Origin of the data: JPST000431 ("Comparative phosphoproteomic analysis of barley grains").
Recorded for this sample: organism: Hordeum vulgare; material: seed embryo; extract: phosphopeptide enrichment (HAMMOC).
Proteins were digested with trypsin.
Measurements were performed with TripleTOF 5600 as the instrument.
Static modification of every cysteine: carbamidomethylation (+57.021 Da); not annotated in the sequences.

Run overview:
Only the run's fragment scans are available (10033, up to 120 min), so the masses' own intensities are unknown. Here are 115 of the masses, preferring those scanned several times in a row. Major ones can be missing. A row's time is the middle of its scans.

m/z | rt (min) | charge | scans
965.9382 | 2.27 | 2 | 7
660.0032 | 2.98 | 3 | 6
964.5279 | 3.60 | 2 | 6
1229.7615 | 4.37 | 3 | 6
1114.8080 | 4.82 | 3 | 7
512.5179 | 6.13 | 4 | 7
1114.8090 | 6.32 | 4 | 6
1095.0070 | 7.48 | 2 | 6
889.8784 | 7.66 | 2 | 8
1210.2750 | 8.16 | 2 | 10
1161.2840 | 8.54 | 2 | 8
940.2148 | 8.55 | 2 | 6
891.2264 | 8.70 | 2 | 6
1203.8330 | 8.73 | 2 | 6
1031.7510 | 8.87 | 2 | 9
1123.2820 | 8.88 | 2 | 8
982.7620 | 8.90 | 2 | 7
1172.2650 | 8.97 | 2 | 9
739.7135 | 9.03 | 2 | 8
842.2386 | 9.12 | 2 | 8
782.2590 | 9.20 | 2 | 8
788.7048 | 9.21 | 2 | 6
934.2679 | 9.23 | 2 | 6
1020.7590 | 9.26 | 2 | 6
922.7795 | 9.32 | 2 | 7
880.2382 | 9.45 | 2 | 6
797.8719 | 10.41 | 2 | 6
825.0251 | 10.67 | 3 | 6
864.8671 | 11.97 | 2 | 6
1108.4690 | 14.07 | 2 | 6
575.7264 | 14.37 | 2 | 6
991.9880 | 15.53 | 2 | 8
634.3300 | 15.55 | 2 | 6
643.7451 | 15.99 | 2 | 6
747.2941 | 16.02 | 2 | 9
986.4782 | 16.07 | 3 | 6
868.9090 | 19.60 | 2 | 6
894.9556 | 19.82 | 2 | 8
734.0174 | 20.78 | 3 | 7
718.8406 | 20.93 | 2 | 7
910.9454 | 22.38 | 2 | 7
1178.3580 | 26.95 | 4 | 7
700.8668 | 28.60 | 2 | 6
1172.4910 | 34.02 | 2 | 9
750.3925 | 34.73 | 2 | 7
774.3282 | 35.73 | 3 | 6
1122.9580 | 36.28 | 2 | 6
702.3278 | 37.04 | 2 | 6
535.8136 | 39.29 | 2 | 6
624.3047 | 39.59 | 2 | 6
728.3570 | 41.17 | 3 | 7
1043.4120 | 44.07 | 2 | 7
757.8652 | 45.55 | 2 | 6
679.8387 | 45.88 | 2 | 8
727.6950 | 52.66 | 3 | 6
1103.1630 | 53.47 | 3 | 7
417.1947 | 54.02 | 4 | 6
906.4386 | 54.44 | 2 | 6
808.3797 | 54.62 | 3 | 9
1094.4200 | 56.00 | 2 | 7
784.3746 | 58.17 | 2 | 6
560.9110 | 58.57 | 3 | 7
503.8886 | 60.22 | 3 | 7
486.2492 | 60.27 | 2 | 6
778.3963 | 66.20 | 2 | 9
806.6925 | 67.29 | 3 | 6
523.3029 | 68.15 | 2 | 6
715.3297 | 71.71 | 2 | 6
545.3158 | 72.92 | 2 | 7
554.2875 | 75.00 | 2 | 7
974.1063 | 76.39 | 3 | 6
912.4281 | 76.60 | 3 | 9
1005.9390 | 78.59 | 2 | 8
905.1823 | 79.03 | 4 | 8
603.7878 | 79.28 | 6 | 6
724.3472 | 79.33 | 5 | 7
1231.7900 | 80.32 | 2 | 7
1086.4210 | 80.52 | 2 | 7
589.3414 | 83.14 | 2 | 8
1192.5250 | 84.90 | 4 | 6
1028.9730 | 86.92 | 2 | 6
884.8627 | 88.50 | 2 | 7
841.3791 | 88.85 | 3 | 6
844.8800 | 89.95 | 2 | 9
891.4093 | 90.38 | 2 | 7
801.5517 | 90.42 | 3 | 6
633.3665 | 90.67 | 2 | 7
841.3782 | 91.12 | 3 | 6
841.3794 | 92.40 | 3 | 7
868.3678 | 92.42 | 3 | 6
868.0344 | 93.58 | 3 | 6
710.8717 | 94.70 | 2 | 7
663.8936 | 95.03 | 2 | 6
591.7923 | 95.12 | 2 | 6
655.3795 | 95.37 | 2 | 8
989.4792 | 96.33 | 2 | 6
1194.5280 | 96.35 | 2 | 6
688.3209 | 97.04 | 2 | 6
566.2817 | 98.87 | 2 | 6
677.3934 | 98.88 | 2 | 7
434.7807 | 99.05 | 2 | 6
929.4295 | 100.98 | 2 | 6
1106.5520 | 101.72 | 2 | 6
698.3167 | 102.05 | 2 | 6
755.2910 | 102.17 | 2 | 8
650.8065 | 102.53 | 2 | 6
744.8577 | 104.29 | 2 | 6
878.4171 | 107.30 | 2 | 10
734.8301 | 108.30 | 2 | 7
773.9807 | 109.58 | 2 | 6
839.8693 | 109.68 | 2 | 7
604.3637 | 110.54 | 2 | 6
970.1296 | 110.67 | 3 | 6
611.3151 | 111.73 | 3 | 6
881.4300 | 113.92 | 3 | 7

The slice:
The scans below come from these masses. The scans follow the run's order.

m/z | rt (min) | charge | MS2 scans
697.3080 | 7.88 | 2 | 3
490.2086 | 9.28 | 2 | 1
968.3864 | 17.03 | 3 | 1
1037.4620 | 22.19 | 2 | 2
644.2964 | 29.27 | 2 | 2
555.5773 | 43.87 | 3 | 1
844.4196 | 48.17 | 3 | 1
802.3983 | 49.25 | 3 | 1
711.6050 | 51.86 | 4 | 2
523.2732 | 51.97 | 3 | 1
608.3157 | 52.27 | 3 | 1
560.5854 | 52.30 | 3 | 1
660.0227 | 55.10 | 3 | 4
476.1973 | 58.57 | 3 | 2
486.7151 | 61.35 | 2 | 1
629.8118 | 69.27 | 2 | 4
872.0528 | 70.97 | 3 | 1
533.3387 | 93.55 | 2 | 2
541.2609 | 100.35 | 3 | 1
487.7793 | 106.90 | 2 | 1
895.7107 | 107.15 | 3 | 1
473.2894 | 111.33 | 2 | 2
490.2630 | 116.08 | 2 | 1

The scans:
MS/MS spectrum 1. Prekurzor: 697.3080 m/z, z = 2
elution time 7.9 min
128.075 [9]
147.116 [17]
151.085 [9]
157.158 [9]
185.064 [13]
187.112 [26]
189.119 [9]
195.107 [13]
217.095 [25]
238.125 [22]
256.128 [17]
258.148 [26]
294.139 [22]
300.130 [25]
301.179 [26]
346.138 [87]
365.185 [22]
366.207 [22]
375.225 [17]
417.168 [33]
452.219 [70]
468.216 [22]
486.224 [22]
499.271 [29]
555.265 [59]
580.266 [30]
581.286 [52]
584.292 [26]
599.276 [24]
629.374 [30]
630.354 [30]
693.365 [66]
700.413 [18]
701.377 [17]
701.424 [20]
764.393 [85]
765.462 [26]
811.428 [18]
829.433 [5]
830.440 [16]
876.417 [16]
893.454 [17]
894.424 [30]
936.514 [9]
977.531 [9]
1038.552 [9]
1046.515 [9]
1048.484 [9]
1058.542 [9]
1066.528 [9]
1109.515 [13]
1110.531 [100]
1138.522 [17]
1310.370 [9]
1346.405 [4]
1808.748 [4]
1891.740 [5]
Annotation:
| m/z | ion |
|---|---|
| 365.185 | y(3) +AM[Oxidation]K |
| 452.219 | y(4) +S |
| 580.266 | y(5) +Q |
| 693.365 | y(6) +L |
| 764.393 | y(7) +A |
| 893.454 | y(8) +E |
| 876.417 | y(8)-NH3 |
| 1109.515 | y(10)-H3PO4 |
| 555.265 | y(10)-H3PO4 2+ |
| 256.128 | b(3)-H3PO4 |
First choice: VSS[Phospho]FEALQSAM[Oxidation]K
Posterior probability: 98%

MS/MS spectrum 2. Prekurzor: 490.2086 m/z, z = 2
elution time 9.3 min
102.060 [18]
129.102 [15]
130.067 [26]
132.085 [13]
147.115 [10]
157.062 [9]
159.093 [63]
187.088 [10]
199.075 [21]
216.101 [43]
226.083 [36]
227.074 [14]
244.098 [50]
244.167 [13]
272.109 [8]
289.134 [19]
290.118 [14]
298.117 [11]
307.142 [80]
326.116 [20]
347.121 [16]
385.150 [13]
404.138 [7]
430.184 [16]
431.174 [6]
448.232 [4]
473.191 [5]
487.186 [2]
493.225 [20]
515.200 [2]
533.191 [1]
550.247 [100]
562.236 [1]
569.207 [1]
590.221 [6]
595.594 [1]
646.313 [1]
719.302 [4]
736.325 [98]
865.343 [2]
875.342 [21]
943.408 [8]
Annotation:
| m/z | ion |
|---|---|
| 147.115 | y(1) +K |
| 307.142 | y(2) +C |
| 493.225 | y(3) +W |
| 550.247 | y(4) +G |
| 736.325 | y(5) +W |
| 487.186 | b(4) |
| 129.102 | y(1)-H2O |
| 289.134 | y(2)-H2O |
| 290.118 | y(2)-NH3 |
| 719.302 | y(5)-NH3 |
| 226.083 | b(2)-H2O |
| 216.101 | a(2) |
| 347.121 | internal-WC |
| 404.138 | internal-GWC |
| 590.221 | internal-WGWC |
| 159.093 | imm. W |
First choice: NEWGWCK
Posterior probability: 99%

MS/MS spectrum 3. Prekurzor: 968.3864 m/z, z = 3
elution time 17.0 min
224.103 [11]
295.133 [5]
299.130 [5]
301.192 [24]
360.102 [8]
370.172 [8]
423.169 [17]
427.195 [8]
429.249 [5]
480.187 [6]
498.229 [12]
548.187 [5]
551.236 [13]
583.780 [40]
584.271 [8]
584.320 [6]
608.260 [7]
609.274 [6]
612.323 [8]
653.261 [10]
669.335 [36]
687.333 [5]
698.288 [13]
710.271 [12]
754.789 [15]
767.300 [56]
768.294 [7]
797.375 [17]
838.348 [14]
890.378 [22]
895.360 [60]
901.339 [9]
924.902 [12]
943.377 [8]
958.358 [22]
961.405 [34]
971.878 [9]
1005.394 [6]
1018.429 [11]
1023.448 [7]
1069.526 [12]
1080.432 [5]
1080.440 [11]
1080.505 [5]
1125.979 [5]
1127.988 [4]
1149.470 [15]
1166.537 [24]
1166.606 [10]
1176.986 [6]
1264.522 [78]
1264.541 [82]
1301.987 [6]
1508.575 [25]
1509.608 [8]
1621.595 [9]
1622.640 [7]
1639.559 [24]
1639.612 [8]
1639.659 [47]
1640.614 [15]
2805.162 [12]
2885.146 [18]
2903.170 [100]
Annotation:
| m/z | ion |
|---|---|
| 301.192 | y(3) +GPK |
| 429.249 | y(5) +GA |
| 653.261 | y(7) +GS[Phospho] |
| 767.300 | y(9) +GG |
| 838.348 | y(10) +A |
| 895.360 | y(11) +G |
| 1080.440 | y(14) +GGA |
| 1264.541 | y(16) +PS |
| 698.288 | y(17) 2+ +M |
| 1639.659 | y(19) +ED |
| 971.878 | y(22) 2+ +GMD |
| 1176.986 | y(28) 2+ |
| 423.169 | b(3) +MYQ |
| 480.187 | b(4) +G |
| 551.236 | b(5) +A |
| 608.260 | b(6) +G |
| 890.378 | b(10) |
| 961.405 | b(11) +A |
| 1018.429 | b(12) +G |
| 1149.470 | b(13) +M |
| 1264.522 | b(14) +D |
| 1508.575 | b(16) +ED |
| 1639.612 | b(17) +M |
| 669.335 | y(9)-H3PO4 |
| 797.375 | y(11)-H3PO4 |
| 1166.537 | y(16)-H3PO4 |
| 583.780 | y(16)-H3PO4 2+ |
| 1622.640 | y(19)-NH3 |
| 1127.988 | y(28)-H3PO4 2+ |
| 1621.595 | b(17)-H2O |
| 360.102 | internal-DED |
| 370.172 | internal-PSGGA |
| 427.195 | internal-PSGGAG |
| 1640.614 | b(17) iso1 |
First choice: MYQGAGPGGAAGMDEDMPSGGAGAGGGS[Phospho]GAGPK
Posterior probability: 99%

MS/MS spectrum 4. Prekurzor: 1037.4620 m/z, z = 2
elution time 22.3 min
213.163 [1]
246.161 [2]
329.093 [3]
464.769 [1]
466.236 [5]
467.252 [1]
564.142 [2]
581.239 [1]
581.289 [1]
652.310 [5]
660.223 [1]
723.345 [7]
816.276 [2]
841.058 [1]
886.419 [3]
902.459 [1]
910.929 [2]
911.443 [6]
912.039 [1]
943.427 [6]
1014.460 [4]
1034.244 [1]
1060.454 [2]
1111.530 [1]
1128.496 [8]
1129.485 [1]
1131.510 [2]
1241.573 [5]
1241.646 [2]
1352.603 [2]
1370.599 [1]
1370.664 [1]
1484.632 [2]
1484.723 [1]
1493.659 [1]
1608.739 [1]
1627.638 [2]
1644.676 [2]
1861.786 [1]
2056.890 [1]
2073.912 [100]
Annotation:
| m/z | ion |
|---|---|
| 466.236 | y(4) |
| 652.310 | y(6) +AD |
| 723.345 | y(7) +A |
| 886.419 | y(8) +Y |
| 943.427 | y(9) +G |
| 1014.460 | y(10) +A |
| 1128.496 | y(11) +N |
| 1241.573 | y(12) +L |
| 1644.676 | y(15) +CNE |
| 1861.786 | y(17) +GC |
| 213.163 | b(2) +LV |
| 1060.454 | b(9) |
| 1131.510 | b(10) +A |
| 1493.659 | b(14) |
| 1352.603 | y(13)-H2O |
| 2073.912 | precursor |
First choice: LVGCCNELNAGYAADGYAR
Posterior probability: 99%

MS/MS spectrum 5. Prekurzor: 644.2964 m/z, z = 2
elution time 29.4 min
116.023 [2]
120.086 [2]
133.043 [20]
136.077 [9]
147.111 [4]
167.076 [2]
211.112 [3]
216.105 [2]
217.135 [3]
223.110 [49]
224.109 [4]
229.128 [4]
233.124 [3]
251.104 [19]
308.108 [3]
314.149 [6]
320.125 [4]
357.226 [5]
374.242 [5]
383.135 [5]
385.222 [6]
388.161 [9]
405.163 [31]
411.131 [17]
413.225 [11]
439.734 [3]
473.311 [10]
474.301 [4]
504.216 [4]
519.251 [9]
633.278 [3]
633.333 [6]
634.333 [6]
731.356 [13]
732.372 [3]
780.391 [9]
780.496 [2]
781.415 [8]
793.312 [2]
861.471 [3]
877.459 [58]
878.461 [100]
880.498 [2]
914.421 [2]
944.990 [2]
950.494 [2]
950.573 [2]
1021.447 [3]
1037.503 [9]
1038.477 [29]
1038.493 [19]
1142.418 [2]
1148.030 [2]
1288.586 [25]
Annotation:
| m/z | ion |
|---|---|
| 147.111 | y(1) +K |
| 374.242 | y(3) +QV |
| 473.311 | y(4) +V |
| 633.333 | y(5) +C |
| 877.459 | y(7) +PF |
| 1037.503 | y(8) +C |
| 519.251 | y(8) 2+ |
| 251.104 | b(2) +SY |
| 411.131 | b(3) +C |
| 223.110 | a(2) |
| 383.135 | a(3) |
| 405.163 | internal-CPF |
| 731.356 | internal-PFCVQV |
| 133.043 | imm. C(cam) |
| 136.077 | imm. Y |
First choice: SYCPFCVQVK
Posterior probability: 99%

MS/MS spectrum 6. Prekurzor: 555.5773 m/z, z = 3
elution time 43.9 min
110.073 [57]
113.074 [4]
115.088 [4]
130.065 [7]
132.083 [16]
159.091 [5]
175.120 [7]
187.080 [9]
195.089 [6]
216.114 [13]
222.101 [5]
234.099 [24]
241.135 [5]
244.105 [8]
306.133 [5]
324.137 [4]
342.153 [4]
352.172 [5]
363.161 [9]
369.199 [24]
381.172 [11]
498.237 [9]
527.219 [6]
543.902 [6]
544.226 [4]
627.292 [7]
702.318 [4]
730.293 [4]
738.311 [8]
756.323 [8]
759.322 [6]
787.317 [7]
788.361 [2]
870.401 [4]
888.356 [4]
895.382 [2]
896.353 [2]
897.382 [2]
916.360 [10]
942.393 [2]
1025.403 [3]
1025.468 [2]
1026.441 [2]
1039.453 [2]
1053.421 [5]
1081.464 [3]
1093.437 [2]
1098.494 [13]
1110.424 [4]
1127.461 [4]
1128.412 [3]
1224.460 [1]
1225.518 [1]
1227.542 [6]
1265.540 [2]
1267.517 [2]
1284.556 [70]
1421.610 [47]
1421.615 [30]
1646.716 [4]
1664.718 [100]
Annotation:
| m/z | ion |
|---|---|
| 175.120 | y(1) +R |
| 369.199 | y(3) +HG |
| 498.237 | y(4) +E |
| 627.292 | y(5) +E |
| 756.323 | y(6) +E |
| 1098.494 | y(9) +GER |
| 1227.542 | y(10) +E |
| 1284.556 | y(11) +G |
| 1421.615 | y(12) +H |
| 244.105 | b(2) +GW |
| 381.172 | b(3) +H |
| 352.172 | y(3)-NH3 |
| 738.311 | y(6)-H2O |
| 1081.464 | y(9)-NH3 |
| 1267.517 | y(11)-NH3 |
| 702.318 | y(12)-H2O 2+ |
| 363.161 | b(3)-H2O |
| 216.114 | a(2) |
| 1664.718 | precursor |
| 195.089 | internal-HG |
| 110.073 | imm. H |
| 159.091 | imm. W |
First choice: GWHGEGEREEEHGR
Posterior probability: 99%

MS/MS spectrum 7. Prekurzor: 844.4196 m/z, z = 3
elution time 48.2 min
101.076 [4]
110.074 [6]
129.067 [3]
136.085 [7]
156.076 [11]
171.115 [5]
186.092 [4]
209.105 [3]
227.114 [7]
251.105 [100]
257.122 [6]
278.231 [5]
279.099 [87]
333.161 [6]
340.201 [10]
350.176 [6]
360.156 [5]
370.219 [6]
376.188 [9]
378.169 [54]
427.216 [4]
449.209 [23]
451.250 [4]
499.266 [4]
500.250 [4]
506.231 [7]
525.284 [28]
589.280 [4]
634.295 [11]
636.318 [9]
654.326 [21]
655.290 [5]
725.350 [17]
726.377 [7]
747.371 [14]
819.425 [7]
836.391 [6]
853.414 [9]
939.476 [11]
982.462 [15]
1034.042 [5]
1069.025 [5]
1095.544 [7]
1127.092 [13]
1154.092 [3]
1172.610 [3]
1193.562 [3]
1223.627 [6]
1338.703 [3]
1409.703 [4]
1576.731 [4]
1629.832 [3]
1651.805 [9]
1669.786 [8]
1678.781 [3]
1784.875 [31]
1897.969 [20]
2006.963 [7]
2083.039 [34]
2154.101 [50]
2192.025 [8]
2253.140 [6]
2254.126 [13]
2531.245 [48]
Annotation:
| m/z | ion |
|---|---|
| 156.076 | y(1) +H |
| 227.114 | y(2) +A |
| 340.201 | y(3) +L |
| 525.284 | y(5) +GQ |
| 654.326 | y(6) +E |
| 725.350 | y(7) +A |
| 853.414 | y(8) +Q |
| 427.216 | y(8) 2+ |
| 982.462 | y(9) +E |
| 1095.544 | y(10) +L |
| 1223.627 | y(11) +K |
| 1409.703 | y(13) +AD |
| 819.425 | y(15) 2+ +DL |
| 1784.875 | y(16) +F |
| 1897.969 | y(17) +I |
| 2083.039 | y(19) +GQ |
| 2154.101 | y(20) +A |
| 2253.140 | y(21) +V |
| 1127.092 | y(21) 2+ |
| 279.099 | b(2) +DY |
| 378.169 | b(3) +V |
| 449.209 | b(4) +A |
| 506.231 | b(5) +G |
| 634.295 | b(6) +Q |
| 747.371 | b(7) +I |
| 1193.562 | b(11) |
| 939.476 | b(17) 2+ |
| 2006.963 | b(18) +E |
| 2192.025 | b(20) +GQ |
| 209.105 | y(2)-H2O |
| 636.318 | y(6)-H2O |
| 836.391 | y(8)-NH3 |
| 1069.025 | y(20)-NH3 2+ |
| 360.156 | b(3)-H2O |
| 251.105 | a(2) |
| 350.176 | a(3) |
| 2531.245 | precursor |
| 129.067 | internal-AG |
| 171.115 | internal-VA |
| 376.188 | internal-IFD |
| 2254.126 | y(21) iso1 |
First choice: DYVAGQIFDLADKLEQAEGQLAH
Posterior probability: 99%

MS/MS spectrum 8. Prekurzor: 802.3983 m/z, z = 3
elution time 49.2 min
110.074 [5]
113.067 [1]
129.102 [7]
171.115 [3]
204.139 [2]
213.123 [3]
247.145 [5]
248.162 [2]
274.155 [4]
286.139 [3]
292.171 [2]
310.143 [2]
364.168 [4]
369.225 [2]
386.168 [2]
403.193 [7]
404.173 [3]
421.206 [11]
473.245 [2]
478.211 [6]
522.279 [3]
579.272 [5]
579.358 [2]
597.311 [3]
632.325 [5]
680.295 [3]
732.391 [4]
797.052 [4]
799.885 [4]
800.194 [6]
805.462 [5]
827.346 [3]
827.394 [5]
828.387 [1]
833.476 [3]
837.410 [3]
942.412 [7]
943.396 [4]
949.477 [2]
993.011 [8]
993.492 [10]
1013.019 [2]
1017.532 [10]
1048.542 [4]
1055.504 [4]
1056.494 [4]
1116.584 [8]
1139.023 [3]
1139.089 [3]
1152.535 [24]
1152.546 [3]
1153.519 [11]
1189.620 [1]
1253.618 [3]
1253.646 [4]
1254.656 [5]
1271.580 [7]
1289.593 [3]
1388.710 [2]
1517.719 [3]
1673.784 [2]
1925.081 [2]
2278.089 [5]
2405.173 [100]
Annotation:
| m/z | ion |
|---|---|
| 204.139 | y(2) +GK |
| 364.168 | y(3) +C |
| 478.211 | y(4) +N |
| 680.295 | y(6) +TT |
| 942.412 | y(8) +DF |
| 1055.504 | y(9) +L |
| 1152.535 | y(10) +P |
| 1289.593 | y(11) +H |
| 1517.719 | y(13) +EV |
| 1673.784 | y(15) +GV |
| 837.410 | y(15) 2+ |
| 993.011 | y(18) 2+ +PTI |
| 292.171 | b(2) +KY |
| 421.206 | b(3) +E |
| 732.391 | b(6) +PTI |
| 1017.532 | b(9) +GVE |
| 1116.584 | b(10) +V |
| 1253.646 | b(11) +H |
| 129.102 | y(1)-H2O |
| 1271.580 | y(11)-H2O |
| 799.885 | y(14)-H2O 2+ |
| 828.387 | y(15)-H2O 2+ |
| 274.155 | b(2)-H2O |
| 403.193 | b(3)-H2O |
| 1013.019 | b(18)-NH3 2+ |
| 286.139 | internal-GVE |
| 473.245 | internal-PLDF |
| 110.074 | imm. H |
| 1254.656 | b(11) iso1 |
First choice: KYEPTIGVEVHPLDFTTNCGK
Posterior probability: 99%

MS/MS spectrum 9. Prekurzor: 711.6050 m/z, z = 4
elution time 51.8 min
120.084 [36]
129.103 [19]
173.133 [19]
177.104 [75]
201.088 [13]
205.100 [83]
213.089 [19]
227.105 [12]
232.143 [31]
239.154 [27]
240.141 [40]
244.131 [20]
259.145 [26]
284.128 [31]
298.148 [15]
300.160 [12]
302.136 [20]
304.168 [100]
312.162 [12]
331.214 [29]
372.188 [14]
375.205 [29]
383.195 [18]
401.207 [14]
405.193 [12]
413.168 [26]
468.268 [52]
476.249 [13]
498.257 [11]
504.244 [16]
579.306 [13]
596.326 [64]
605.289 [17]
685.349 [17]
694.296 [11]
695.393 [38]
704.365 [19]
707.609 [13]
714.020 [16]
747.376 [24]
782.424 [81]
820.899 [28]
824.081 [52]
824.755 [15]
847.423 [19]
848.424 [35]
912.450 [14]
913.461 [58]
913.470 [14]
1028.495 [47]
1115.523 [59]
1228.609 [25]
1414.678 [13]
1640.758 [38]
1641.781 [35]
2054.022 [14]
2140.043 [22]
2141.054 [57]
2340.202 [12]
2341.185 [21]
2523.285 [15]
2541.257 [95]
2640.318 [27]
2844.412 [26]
Annotation:
| m/z | ion |
|---|---|
| 232.143 | y(2) +GR |
| 331.214 | y(3) +V |
| 468.268 | y(4) +H |
| 596.326 | y(5) +Q |
| 695.393 | y(6) +V |
| 782.424 | y(7) +S |
| 913.470 | y(8) +M |
| 1028.495 | y(9) +D |
| 1115.523 | y(10) +S |
| 1228.609 | y(11) +L |
| 1414.678 | y(13) +AD |
| 1640.758 | y(15) +PE |
| 820.899 | y(15) 2+ |
| 2140.043 | y(20) |
| 714.020 | y(20) 3+ |
| 2340.202 | y(22) +TV |
| 847.423 | y(24) 3+ +AE |
| 205.100 | b(2) +GF |
| 304.168 | b(3) +V |
| 375.205 | b(4) +A |
| 504.244 | b(5) +E |
| 605.289 | b(6) +T |
| 704.365 | b(7) +V |
| 848.424 | b(9) +SG |
| 579.306 | y(5)-NH3 |
| 177.104 | a(2) |
| 476.249 | a(5) |
| 201.088 | internal-AE |
| 244.131 | internal-VSG |
| 302.136 | internal-AET |
| 372.188 | internal-SGVQ |
| 413.168 | internal-PEAD |
First choice: GFVAETVSGVQKPEADLSDMSVQHVGR
Posterior probability: 99%

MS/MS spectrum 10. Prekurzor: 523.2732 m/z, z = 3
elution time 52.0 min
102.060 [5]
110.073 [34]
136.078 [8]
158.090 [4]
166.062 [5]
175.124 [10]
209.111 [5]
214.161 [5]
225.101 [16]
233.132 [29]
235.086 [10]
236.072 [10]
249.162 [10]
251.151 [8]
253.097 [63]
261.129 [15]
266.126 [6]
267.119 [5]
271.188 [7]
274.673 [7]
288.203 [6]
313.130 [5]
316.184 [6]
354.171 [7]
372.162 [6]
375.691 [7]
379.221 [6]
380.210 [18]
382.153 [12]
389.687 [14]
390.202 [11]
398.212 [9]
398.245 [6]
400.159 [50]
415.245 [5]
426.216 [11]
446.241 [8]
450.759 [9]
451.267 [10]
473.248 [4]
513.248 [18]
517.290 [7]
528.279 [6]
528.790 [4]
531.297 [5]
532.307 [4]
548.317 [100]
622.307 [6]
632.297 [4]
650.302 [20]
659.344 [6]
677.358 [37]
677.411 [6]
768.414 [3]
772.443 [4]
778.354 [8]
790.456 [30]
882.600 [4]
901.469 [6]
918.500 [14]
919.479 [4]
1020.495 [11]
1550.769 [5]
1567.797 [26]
Annotation:
| m/z | ion |
|---|---|
| 288.203 | y(2) +LR |
| 451.267 | y(3) +Y |
| 548.317 | y(4) +P |
| 677.358 | y(5) +E |
| 790.456 | y(6) +L |
| 918.500 | y(7) +Q |
| 528.279 | y(8) 2+ +H |
| 253.097 | b(2) +DH |
| 400.159 | b(3) +F |
| 513.248 | b(4) +L |
| 650.302 | b(5) +H |
| 778.354 | b(6) +Q |
| 389.687 | b(6) 2+ |
| 1020.495 | b(8) +LE |
| 158.090 | y(1)-NH3 |
| 531.297 | y(4)-NH3 |
| 659.344 | y(5)-H2O |
| 772.443 | y(6)-H2O |
| 901.469 | y(7)-NH3 |
| 450.759 | y(7)-H2O 2+ |
| 235.086 | b(2)-H2O |
| 382.153 | b(3)-H2O |
| 632.297 | b(5)-H2O |
| 225.101 | a(2) |
| 372.162 | a(3) |
| 622.307 | a(5) |
| 1567.797 | precursor |
| 251.151 | internal-LH |
| 266.126 | internal-HQ |
| 110.073 | imm. H |
| 136.078 | imm. Y |
First choice: DHFLHQLEPYLR
Posterior probability: 99%

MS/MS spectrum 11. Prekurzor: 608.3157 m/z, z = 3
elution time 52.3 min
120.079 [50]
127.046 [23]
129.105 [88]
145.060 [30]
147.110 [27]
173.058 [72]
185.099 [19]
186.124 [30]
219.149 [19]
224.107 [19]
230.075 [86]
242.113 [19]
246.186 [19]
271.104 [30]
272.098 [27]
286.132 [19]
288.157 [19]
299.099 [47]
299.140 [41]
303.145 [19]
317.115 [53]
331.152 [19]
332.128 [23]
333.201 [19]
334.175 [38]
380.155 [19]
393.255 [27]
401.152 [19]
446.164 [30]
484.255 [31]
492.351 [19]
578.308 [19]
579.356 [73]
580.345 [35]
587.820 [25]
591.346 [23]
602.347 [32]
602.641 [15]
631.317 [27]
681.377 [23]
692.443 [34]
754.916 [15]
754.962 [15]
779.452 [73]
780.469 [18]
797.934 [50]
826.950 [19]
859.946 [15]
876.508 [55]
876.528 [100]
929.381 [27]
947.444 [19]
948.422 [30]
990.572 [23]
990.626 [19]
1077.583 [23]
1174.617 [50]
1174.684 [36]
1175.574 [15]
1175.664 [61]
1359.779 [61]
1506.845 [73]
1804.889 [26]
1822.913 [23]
Annotation:
| m/z | ion |
|---|---|
| 147.110 | y(1) +K |
| 246.186 | y(2) +V |
| 393.255 | y(3) +F |
| 579.356 | y(5) +SV |
| 692.443 | y(6) +L |
| 876.528 | y(8) +PS |
| 990.572 | y(10) +GG |
| 1077.583 | y(11) +S |
| 587.820 | y(12) 2+ +P |
| 1359.779 | y(14) +GK |
| 1506.845 | y(15) +F |
| 173.058 | b(2) +DG |
| 230.075 | b(3) +G |
| 317.115 | b(4) +S |
| 947.444 | b(11) |
| 129.105 | y(1)-H2O |
| 299.099 | b(4)-H2O |
| 446.164 | b(5)-H2O |
| 145.060 | a(2) |
| 602.641 | precursor-NH3 3+ |
| 186.124 | internal-GK |
| 288.157 | internal-SLS |
| 299.140 | internal-PSGG |
| 120.079 | imm. F |
First choice: DGGSFGKPSGGPSLSVFVK
Posterior probability: 99%

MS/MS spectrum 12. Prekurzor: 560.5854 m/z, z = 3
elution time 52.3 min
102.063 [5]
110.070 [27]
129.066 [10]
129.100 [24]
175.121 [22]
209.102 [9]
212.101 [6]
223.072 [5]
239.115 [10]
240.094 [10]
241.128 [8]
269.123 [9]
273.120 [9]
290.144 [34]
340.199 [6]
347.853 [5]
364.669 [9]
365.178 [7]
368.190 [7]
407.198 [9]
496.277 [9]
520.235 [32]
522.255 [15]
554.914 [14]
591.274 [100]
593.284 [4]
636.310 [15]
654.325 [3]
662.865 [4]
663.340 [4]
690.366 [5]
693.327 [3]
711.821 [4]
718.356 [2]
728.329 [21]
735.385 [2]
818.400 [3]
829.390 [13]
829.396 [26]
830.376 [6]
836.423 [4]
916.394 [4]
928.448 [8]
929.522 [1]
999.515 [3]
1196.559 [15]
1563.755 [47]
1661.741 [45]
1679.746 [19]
Annotation:
| m/z | ion |
|---|---|
| 175.121 | y(1) +R |
| 290.144 | y(2) +D |
| 520.235 | y(4) +TE |
| 591.274 | y(5) +A |
| 728.329 | y(6) +H |
| 364.669 | y(6) 2+ |
| 829.390 | y(7) +T |
| 928.448 | y(8) +V |
| 711.821 | y(13) 2+ |
| 273.120 | y(2)-NH3 |
| 1196.559 | y(12)-H3PO4 |
| 240.094 | b(2)-H2O |
| 368.190 | b(3)-H2O |
| 654.325 | b(7)-H3PO4 |
| 554.914 | precursor-NH3 3+ |
| 1679.746 | precursor |
| 209.102 | internal-HA |
| 239.115 | internal-TH |
| 110.070 | imm. H |
First choice: EQKGS[Phospho]AAVTHATEDR
Posterior probability: 99%

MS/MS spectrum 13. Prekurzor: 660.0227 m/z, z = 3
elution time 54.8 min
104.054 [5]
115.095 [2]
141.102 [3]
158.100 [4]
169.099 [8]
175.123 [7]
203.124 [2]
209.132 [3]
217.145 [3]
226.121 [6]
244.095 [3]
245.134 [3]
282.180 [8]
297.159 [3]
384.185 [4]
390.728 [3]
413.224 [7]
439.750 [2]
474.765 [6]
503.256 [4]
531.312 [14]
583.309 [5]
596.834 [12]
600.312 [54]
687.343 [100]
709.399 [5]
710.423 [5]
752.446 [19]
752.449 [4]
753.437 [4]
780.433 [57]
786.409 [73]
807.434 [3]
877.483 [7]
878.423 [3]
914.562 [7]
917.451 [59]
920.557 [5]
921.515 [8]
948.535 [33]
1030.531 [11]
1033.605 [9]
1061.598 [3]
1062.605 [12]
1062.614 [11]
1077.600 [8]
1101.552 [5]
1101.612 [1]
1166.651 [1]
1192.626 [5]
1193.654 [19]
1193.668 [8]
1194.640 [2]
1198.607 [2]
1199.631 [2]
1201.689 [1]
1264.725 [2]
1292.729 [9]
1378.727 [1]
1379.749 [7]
Annotation:
| m/z | ion |
|---|---|
| 503.256 | y(4) |
| 600.312 | y(5) +P |
| 687.343 | y(6) +S |
| 786.409 | y(7) +V |
| 917.451 | y(8) +M |
| 1030.531 | y(9) +L |
| 1101.552 | y(10) +A |
| 1198.607 | y(11) +P |
| 709.399 | b(7) |
| 780.433 | b(8) +A |
| 390.728 | b(8) 2+ |
| 877.483 | b(9) +P |
| 948.535 | b(10) +A |
| 474.765 | b(10) 2+ |
| 1061.598 | b(11) +L |
| 531.312 | b(11) 2+ |
| 596.834 | b(12) 2+ +M |
| 1378.727 | b(14) +VS |
| 141.102 | internal-AP-CO |
| 169.099 | internal-AP |
| 245.134 | internal-LM |
| 282.180 | internal-PAL |
| 384.185 | internal-SPQA |
| 413.224 | internal-PALM |
| 104.054 | imm. M |
First choice: GDRLPLGAPALMVSPQAER
Posterior probability: 99%

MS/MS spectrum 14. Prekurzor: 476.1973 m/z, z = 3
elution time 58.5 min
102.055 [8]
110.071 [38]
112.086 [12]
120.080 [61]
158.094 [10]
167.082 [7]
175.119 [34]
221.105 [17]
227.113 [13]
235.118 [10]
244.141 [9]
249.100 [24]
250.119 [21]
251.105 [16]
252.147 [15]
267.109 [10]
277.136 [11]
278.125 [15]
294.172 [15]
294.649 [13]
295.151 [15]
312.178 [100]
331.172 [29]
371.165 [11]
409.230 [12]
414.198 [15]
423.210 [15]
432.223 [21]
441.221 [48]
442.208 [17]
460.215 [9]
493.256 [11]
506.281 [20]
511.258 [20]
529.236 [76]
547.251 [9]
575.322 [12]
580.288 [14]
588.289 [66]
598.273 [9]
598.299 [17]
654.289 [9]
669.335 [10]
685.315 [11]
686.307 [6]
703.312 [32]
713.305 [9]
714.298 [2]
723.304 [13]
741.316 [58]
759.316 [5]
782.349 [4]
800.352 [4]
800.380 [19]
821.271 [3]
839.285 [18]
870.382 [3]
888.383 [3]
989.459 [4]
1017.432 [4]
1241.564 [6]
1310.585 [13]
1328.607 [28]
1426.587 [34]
Annotation:
| m/z | ion |
|---|---|
| 175.119 | y(1) +R |
| 312.178 | y(2) +H |
| 441.221 | y(3) +E |
| 588.289 | y(4) +F |
| 294.649 | y(4) 2+ |
| 703.312 | y(5) +D |
| 331.172 | b(3) +SSR |
| 460.215 | b(4) +E |
| 839.285 | b(7) +S[Phospho]PD |
| 158.094 | y(1)-NH3 |
| 295.151 | y(2)-NH3 |
| 423.210 | y(3)-H2O |
| 782.349 | y(6)-H2O |
| 1241.564 | y(10)-H3PO4 |
| 442.208 | b(4)-H2O |
| 529.236 | b(5)-H3PO4 |
| 741.316 | b(7)-H3PO4 |
| 371.165 | b(7)-H3PO4 2+ |
| 888.383 | b(8)-H3PO4 |
| 1017.432 | b(9)-H3PO4 |
| 432.223 | a(4) |
| 244.141 | internal-SR |
| 249.100 | internal-EH-H2O |
| 267.109 | internal-EH |
| 102.055 | imm. E |
| 110.071 | imm. H |
| 112.086 | imm. R-NH3 |
| 120.080 | imm. F |
First choice: SSRES[Phospho]PDFEHR
Posterior probability: 95%

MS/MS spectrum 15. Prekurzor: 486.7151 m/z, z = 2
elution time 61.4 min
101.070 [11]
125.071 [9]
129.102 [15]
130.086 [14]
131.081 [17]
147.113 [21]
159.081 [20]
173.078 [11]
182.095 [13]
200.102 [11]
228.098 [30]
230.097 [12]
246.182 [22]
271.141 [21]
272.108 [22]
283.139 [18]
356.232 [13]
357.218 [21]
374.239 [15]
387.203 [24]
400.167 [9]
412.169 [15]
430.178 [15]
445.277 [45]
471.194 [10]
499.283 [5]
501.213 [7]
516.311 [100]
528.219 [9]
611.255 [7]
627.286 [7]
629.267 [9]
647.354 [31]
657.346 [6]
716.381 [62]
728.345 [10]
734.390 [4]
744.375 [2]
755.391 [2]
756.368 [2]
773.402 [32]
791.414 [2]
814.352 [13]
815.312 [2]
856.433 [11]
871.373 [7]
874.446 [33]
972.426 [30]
Annotation:
| m/z | ion |
|---|---|
| 147.113 | y(1) +K |
| 246.182 | y(2) +V |
| 374.239 | y(3) +Q |
| 445.277 | y(4) +A |
| 516.311 | y(5) +A |
| 647.354 | y(6) +M |
| 814.352 | y(7) +S[Phospho] |
| 871.373 | y(8) +G |
| 129.102 | y(1)-H2O |
| 130.086 | y(1)-NH3 |
| 499.283 | y(5)-NH3 |
| 716.381 | y(7)-H3PO4 |
| 773.402 | y(8)-H3PO4 |
| 387.203 | y(8)-H3PO4 2+ |
| 228.098 | b(3)-H3PO4 |
| 430.178 | b(5)-H3PO4 |
| 501.213 | b(6)-H3PO4 |
| 629.267 | b(7)-H3PO4 |
| 728.345 | b(8)-H3PO4 |
| 131.081 | a(2) |
| 972.426 | precursor |
| 200.102 | internal-AQ |
| 271.141 | internal-AAQ |
| 101.070 | imm. Q |
First choice: TGS[Phospho]MAAQVK
Posterior probability: 98%

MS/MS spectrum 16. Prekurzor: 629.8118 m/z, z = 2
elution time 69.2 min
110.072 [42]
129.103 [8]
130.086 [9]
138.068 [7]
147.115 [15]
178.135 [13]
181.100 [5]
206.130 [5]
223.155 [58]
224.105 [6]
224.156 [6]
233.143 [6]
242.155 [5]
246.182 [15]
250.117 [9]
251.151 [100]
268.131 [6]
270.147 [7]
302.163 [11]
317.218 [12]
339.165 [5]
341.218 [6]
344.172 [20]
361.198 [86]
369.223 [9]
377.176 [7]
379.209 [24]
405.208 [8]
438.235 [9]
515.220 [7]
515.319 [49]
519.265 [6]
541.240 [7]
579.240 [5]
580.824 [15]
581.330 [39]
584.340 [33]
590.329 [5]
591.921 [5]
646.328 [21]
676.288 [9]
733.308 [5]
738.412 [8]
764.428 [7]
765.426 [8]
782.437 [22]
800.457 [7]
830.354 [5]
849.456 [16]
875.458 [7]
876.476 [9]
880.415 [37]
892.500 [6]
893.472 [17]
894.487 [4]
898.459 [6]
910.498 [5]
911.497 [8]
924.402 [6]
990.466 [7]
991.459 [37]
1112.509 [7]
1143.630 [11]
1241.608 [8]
Annotation:
| m/z | ion |
|---|---|
| 147.115 | y(1) +K |
| 246.182 | y(2) +V |
| 317.218 | y(3) +A |
| 515.319 | y(5) +PT |
| 880.415 | y(8) +PTS[Phospho] |
| 251.151 | b(2) +HL |
| 379.209 | b(3) +Q |
| 1112.509 | b(10) |
| 129.103 | y(1)-H2O |
| 130.086 | y(1)-NH3 |
| 584.340 | y(6)-H3PO4 |
| 782.437 | y(8)-H3PO4 |
| 910.498 | y(9)-H3PO4 |
| 990.466 | y(9)-H2O |
| 991.459 | y(9)-NH3 |
| 233.143 | b(2)-H2O |
| 361.198 | b(3)-H2O |
| 646.328 | b(6)-H3PO4 |
| 924.402 | b(8)-H2O |
| 223.155 | a(2) |
| 580.824 | precursor-H3PO4 2+ |
| 270.147 | internal-PTA |
| 110.072 | imm. H |
First choice: HLQPTS[Phospho]PTAVK
Posterior probability: 98%

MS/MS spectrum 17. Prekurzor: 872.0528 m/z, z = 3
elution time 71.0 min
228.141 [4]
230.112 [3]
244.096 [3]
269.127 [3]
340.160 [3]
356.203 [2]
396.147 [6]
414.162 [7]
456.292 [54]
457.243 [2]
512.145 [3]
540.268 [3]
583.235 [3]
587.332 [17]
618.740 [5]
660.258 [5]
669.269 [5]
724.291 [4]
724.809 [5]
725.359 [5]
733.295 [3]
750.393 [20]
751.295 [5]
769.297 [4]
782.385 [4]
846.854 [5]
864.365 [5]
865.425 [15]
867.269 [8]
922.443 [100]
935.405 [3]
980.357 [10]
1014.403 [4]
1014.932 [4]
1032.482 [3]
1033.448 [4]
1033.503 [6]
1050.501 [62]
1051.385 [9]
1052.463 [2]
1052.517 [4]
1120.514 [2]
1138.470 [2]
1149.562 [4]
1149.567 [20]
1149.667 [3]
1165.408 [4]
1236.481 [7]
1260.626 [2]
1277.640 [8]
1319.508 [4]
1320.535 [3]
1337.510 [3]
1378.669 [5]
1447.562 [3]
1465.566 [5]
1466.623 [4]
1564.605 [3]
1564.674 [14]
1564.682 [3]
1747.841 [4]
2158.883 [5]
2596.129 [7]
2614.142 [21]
Annotation:
| m/z | ion |
|---|---|
| 456.292 | y(4) |
| 587.332 | y(5) +M |
| 750.393 | y(6) +Y |
| 865.425 | y(7) +D |
| 922.443 | y(8) +G |
| 1050.501 | y(9) +Q |
| 1149.567 | y(10) +V |
| 1277.640 | y(11) +Q |
| 1378.669 | y(12) +T |
| 725.359 | y(13) 2+ +A |
| 782.385 | y(14) 2+ +N |
| 244.096 | b(3) +AGD |
| 512.145 | b(5) +ST[Phospho] |
| 867.269 | b(8) +PEE |
| 980.357 | b(9) +L |
| 1051.385 | b(10) +A |
| 1236.481 | b(12) +NA |
| 1337.510 | b(13) +T |
| 1465.566 | b(14) +Q |
| 1564.674 | b(15) +V |
| 2158.883 | b(20) |
| 1032.482 | y(9)-H2O |
| 1260.626 | y(11)-NH3 |
| 414.162 | b(5)-H3PO4 |
| 769.297 | b(8)-H3PO4 |
| 1319.508 | b(13)-H2O |
| 1447.562 | b(14)-H2O |
| 2614.142 | precursor |
| 230.112 | internal-TQ |
| 457.243 | internal-TQVQ |
| 540.268 | internal-PEELA |
First choice: AGDST[Phospho]PEELANATQVQGDYMPIAR
Posterior probability: 60%
Not ruled out: AGDS[Phospho]TPEELANATQVQGDYMPIAR (40%)
Positional isomers that this scan does not fully resolve.

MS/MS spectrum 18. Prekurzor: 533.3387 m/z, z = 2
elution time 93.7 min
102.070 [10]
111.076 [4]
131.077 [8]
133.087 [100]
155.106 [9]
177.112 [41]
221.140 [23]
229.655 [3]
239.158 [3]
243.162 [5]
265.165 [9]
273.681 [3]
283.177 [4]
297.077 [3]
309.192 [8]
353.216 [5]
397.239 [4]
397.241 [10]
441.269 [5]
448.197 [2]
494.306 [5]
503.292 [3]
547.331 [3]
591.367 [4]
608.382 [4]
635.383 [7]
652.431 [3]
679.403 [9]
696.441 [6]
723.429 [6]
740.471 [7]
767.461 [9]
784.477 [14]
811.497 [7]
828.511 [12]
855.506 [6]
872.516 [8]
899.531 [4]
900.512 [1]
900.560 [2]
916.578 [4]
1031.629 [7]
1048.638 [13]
Annotation: nothing assigned
First choice: not identified

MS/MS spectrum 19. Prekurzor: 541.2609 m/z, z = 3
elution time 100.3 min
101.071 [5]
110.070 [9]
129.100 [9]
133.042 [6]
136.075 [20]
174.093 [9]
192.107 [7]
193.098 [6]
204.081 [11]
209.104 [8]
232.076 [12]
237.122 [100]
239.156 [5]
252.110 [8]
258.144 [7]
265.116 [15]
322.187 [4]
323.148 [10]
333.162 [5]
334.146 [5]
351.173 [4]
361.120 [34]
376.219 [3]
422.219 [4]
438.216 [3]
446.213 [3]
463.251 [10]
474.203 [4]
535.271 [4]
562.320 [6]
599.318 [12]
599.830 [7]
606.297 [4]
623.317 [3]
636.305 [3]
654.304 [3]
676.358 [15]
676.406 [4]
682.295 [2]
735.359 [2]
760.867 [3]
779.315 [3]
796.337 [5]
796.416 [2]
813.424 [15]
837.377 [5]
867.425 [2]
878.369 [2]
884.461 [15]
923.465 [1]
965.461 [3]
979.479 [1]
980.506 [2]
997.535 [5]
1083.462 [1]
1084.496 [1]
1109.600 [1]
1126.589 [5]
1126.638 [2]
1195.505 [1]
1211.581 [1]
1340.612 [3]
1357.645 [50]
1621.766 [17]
Annotation:
| m/z | ion |
|---|---|
| 376.219 | y(3) +TQK |
| 463.251 | y(4) +S |
| 562.320 | y(5) +V |
| 676.358 | y(6) +N |
| 813.424 | y(7) +H |
| 884.461 | y(8) +A |
| 997.535 | y(9) +I |
| 1126.589 | y(10) +E |
| 599.318 | y(11) 2+ +A |
| 1357.645 | y(12) +C |
| 760.867 | y(13) 2+ +Y |
| 265.116 | b(2) +TY |
| 258.144 | y(2)-NH3 |
| 867.425 | y(8)-NH3 |
| 980.506 | y(9)-NH3 |
| 1340.612 | y(12)-NH3 |
| 237.122 | a(2) |
| 1621.766 | precursor |
| 204.081 | internal-CA-CO |
| 209.104 | internal-AH |
| 232.076 | internal-CA |
| 252.110 | internal-HN |
| 322.187 | internal-IAH |
| 323.148 | internal-AHN |
| 361.120 | internal-CAE |
| 474.203 | internal-CAEI |
| 101.071 | imm. Q |
| 110.070 | imm. H |
| 133.042 | imm. C(cam) |
| 136.075 | imm. Y |
First choice: TYCAEIAHNVSTQK
Posterior probability: 99%

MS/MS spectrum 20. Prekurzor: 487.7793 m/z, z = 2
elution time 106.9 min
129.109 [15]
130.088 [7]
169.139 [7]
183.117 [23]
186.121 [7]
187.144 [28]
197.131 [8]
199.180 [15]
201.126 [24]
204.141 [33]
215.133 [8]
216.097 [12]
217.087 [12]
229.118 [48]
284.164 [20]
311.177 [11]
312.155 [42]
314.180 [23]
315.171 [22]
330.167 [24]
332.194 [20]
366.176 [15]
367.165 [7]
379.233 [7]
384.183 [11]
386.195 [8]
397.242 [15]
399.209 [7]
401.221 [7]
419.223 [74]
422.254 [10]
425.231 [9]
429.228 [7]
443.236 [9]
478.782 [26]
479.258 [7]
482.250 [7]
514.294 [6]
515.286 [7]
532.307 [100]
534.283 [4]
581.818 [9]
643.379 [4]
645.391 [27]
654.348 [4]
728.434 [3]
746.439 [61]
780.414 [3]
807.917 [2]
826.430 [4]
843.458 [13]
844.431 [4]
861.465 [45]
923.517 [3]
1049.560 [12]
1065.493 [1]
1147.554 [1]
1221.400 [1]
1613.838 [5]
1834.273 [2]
Annotation:
| m/z | ion |
|---|---|
| 332.194 | y(3) +QGK |
| 419.223 | y(4) +S |
| 532.307 | y(5) +L |
| 645.391 | y(6) +L |
| 746.439 | y(7) +T |
| 861.465 | y(8) +D |
| 229.118 | b(2) +LD |
| 330.167 | b(3) +T |
| 130.088 | y(1)-NH3 |
| 314.180 | y(3)-H2O |
| 514.294 | y(5)-H2O |
| 515.286 | y(5)-NH3 |
| 728.434 | y(7)-H2O |
| 843.458 | y(8)-H2O |
| 844.431 | y(8)-NH3 |
| 312.155 | b(3)-H2O |
| 201.126 | a(2) |
| 479.258 | precursor-NH3 2+ |
| 216.097 | internal-SQ |
First choice: LDTLLSQGK
Posterior probability: 99%

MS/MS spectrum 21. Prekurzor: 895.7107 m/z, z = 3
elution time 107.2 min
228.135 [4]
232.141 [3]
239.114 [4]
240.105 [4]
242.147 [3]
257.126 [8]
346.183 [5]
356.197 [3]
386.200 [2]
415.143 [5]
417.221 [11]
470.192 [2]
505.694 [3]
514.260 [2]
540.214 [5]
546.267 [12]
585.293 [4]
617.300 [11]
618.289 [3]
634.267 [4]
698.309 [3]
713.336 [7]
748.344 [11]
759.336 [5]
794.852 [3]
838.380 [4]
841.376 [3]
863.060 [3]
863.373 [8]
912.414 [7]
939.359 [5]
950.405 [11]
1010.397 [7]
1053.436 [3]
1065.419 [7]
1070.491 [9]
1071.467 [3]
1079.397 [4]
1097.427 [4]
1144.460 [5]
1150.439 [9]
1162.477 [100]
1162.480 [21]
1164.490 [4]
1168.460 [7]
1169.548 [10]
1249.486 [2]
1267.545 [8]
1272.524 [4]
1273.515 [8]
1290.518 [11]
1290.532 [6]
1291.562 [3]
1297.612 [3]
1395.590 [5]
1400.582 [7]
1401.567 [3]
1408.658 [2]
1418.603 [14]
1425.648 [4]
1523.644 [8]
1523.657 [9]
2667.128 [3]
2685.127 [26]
Annotation:
| m/z | ion |
|---|---|
| 232.141 | y(2) +GR |
| 346.183 | y(3) +N |
| 417.221 | y(4) +A |
| 546.267 | y(5) +E |
| 617.300 | y(6) +A |
| 748.344 | y(7) +M |
| 863.373 | y(8) +D |
| 950.405 | y(9) +S |
| 1065.419 | y(10) +D |
| 1162.480 | y(11) +P |
| 1290.532 | y(12) +Q |
| 1418.603 | y(13) +Q |
| 759.336 | y(14) 2+ +V |
| 794.852 | y(15) 2+ +A |
| 838.380 | y(16) 2+ +S |
| 242.147 | b(2) +LQ |
| 939.359 | b(9) |
| 1010.397 | b(10) +A |
| 1097.427 | b(11) +S |
| 1168.460 | b(12) +A |
| 1267.545 | b(13) +V |
| 1395.590 | b(14) +Q |
| 1523.644 | b(15) +Q |
| 1144.460 | y(11)-H2O |
| 1272.524 | y(12)-H2O |
| 1273.515 | y(12)-NH3 |
| 1400.582 | y(13)-H2O |
| 1401.567 | y(13)-NH3 |
| 841.376 | b(9)-H3PO4 |
| 912.414 | b(10)-H3PO4 |
| 1079.397 | b(11)-H2O |
| 1070.491 | b(12)-H3PO4 |
| 1150.439 | b(12)-H2O |
| 1169.548 | b(13)-H3PO4 |
| 1297.612 | b(14)-H3PO4 |
| 1425.648 | b(15)-H3PO4 |
| 863.060 | precursor-H3PO4 3+ |
| 2685.127 | precursor |
| 228.135 | internal-VQ |
| 257.126 | internal-QQ |
| 415.143 | internal-PDSD |
First choice: LQS[Phospho]SGSGNQASAVQQPDSDMAEANGR
Posterior probability: 40%
Not ruled out: LQSS[Phospho]GSGNQASAVQQPDSDMAEANGR (30%); LQSSGS[Phospho]GNQASAVQQPDSDMAEANGR (30%)
Positional isomers that this scan does not fully resolve.

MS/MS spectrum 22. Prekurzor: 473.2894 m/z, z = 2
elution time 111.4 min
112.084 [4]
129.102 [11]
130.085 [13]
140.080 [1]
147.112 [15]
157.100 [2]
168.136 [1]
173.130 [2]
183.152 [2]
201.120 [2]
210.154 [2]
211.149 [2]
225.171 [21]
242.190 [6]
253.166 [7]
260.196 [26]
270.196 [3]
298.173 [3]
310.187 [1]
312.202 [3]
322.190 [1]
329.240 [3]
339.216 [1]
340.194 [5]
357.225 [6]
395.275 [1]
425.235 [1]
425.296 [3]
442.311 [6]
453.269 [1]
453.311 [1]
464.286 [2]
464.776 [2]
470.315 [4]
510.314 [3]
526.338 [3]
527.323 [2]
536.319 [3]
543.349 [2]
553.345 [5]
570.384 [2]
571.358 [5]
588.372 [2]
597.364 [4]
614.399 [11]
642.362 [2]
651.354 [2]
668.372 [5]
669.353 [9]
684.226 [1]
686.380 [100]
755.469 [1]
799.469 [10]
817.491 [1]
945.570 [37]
Annotation:
| m/z | ion |
|---|---|
| 147.112 | y(1) +K |
| 260.196 | y(2) +I |
| 270.196 | b(2) +RL |
| 357.225 | b(3) +S |
| 470.315 | b(4) +L |
| 571.358 | b(5) +T |
| 686.380 | b(6) +D |
| 799.469 | b(7) +I |
| 129.102 | y(1)-H2O |
| 130.085 | y(1)-NH3 |
| 253.166 | b(2)-NH3 |
| 339.216 | b(3)-H2O |
| 340.194 | b(3)-NH3 |
| 553.345 | b(5)-H2O |
| 668.372 | b(6)-H2O |
| 669.353 | b(6)-NH3 |
| 464.286 | precursor-H2O 2+ |
| 464.776 | precursor-NH3 2+ |
| 945.570 | precursor |
First choice: RLSLTDIK
Posterior probability: 90%

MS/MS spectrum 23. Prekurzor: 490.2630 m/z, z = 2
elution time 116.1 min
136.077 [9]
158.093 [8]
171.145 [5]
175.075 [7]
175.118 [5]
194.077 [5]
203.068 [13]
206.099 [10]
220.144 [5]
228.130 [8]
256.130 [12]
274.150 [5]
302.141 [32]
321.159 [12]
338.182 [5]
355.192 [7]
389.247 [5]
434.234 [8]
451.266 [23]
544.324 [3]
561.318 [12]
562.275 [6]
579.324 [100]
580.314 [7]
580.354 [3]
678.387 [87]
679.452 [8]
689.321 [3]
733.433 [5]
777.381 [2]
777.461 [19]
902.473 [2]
Annotation:
| m/z | ion |
|---|---|
| 175.118 | y(1) +R |
| 338.182 | y(2) +Y |
| 451.266 | y(3) +L |
| 579.324 | y(4) +Q |
| 678.387 | y(5) +V |
| 777.461 | y(6) +V |
| 203.068 | b(2) +SD |
| 158.093 | y(1)-NH3 |
| 321.159 | y(2)-NH3 |
| 434.234 | y(3)-NH3 |
| 175.075 | a(2) |
| 136.077 | imm. Y |
First choice: SDVVQLYR
Posterior probability: 99%

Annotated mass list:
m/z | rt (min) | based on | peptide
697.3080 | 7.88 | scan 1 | VSS[Phospho]FEALQSAM[Oxidation]K
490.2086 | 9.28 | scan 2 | NEWGWCK
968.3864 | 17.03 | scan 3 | MYQGAGPGGAAGMDEDMPSGGAGAGGGS[Phospho]GAGPK
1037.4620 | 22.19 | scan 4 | LVGCCNELNAGYAADGYAR
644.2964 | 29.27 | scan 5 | SYCPFCVQVK
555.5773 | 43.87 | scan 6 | GWHGEGEREEEHGR
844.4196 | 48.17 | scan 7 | DYVAGQIFDLADKLEQAEGQLAH
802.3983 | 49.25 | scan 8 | KYEPTIGVEVHPLDFTTNCGK
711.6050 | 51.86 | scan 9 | GFVAETVSGVQKPEADLSDMSVQHVGR
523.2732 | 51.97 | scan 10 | DHFLHQLEPYLR
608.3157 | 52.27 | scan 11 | DGGSFGKPSGGPSLSVFVK
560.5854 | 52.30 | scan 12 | EQKGS[Phospho]AAVTHATEDR
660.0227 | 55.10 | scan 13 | GDRLPLGAPALMVSPQAER
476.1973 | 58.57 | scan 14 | SSRES[Phospho]PDFEHR
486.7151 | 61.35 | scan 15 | TGS[Phospho]MAAQVK
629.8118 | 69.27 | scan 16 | HLQPTS[Phospho]PTAVK
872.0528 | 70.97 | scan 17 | AGDST[Phospho]PEELANATQVQGDYMPIAR (site uncertain)
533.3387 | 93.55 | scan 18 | unlabelled
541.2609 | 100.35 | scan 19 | TYCAEIAHNVSTQK
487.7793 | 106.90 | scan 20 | LDTLLSQGK
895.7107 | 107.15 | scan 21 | LQS[Phospho]SGSGNQASAVQQPDSDMAEANGR (site uncertain)
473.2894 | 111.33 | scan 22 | RLSLTDIK
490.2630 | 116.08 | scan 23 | SDVVQLYR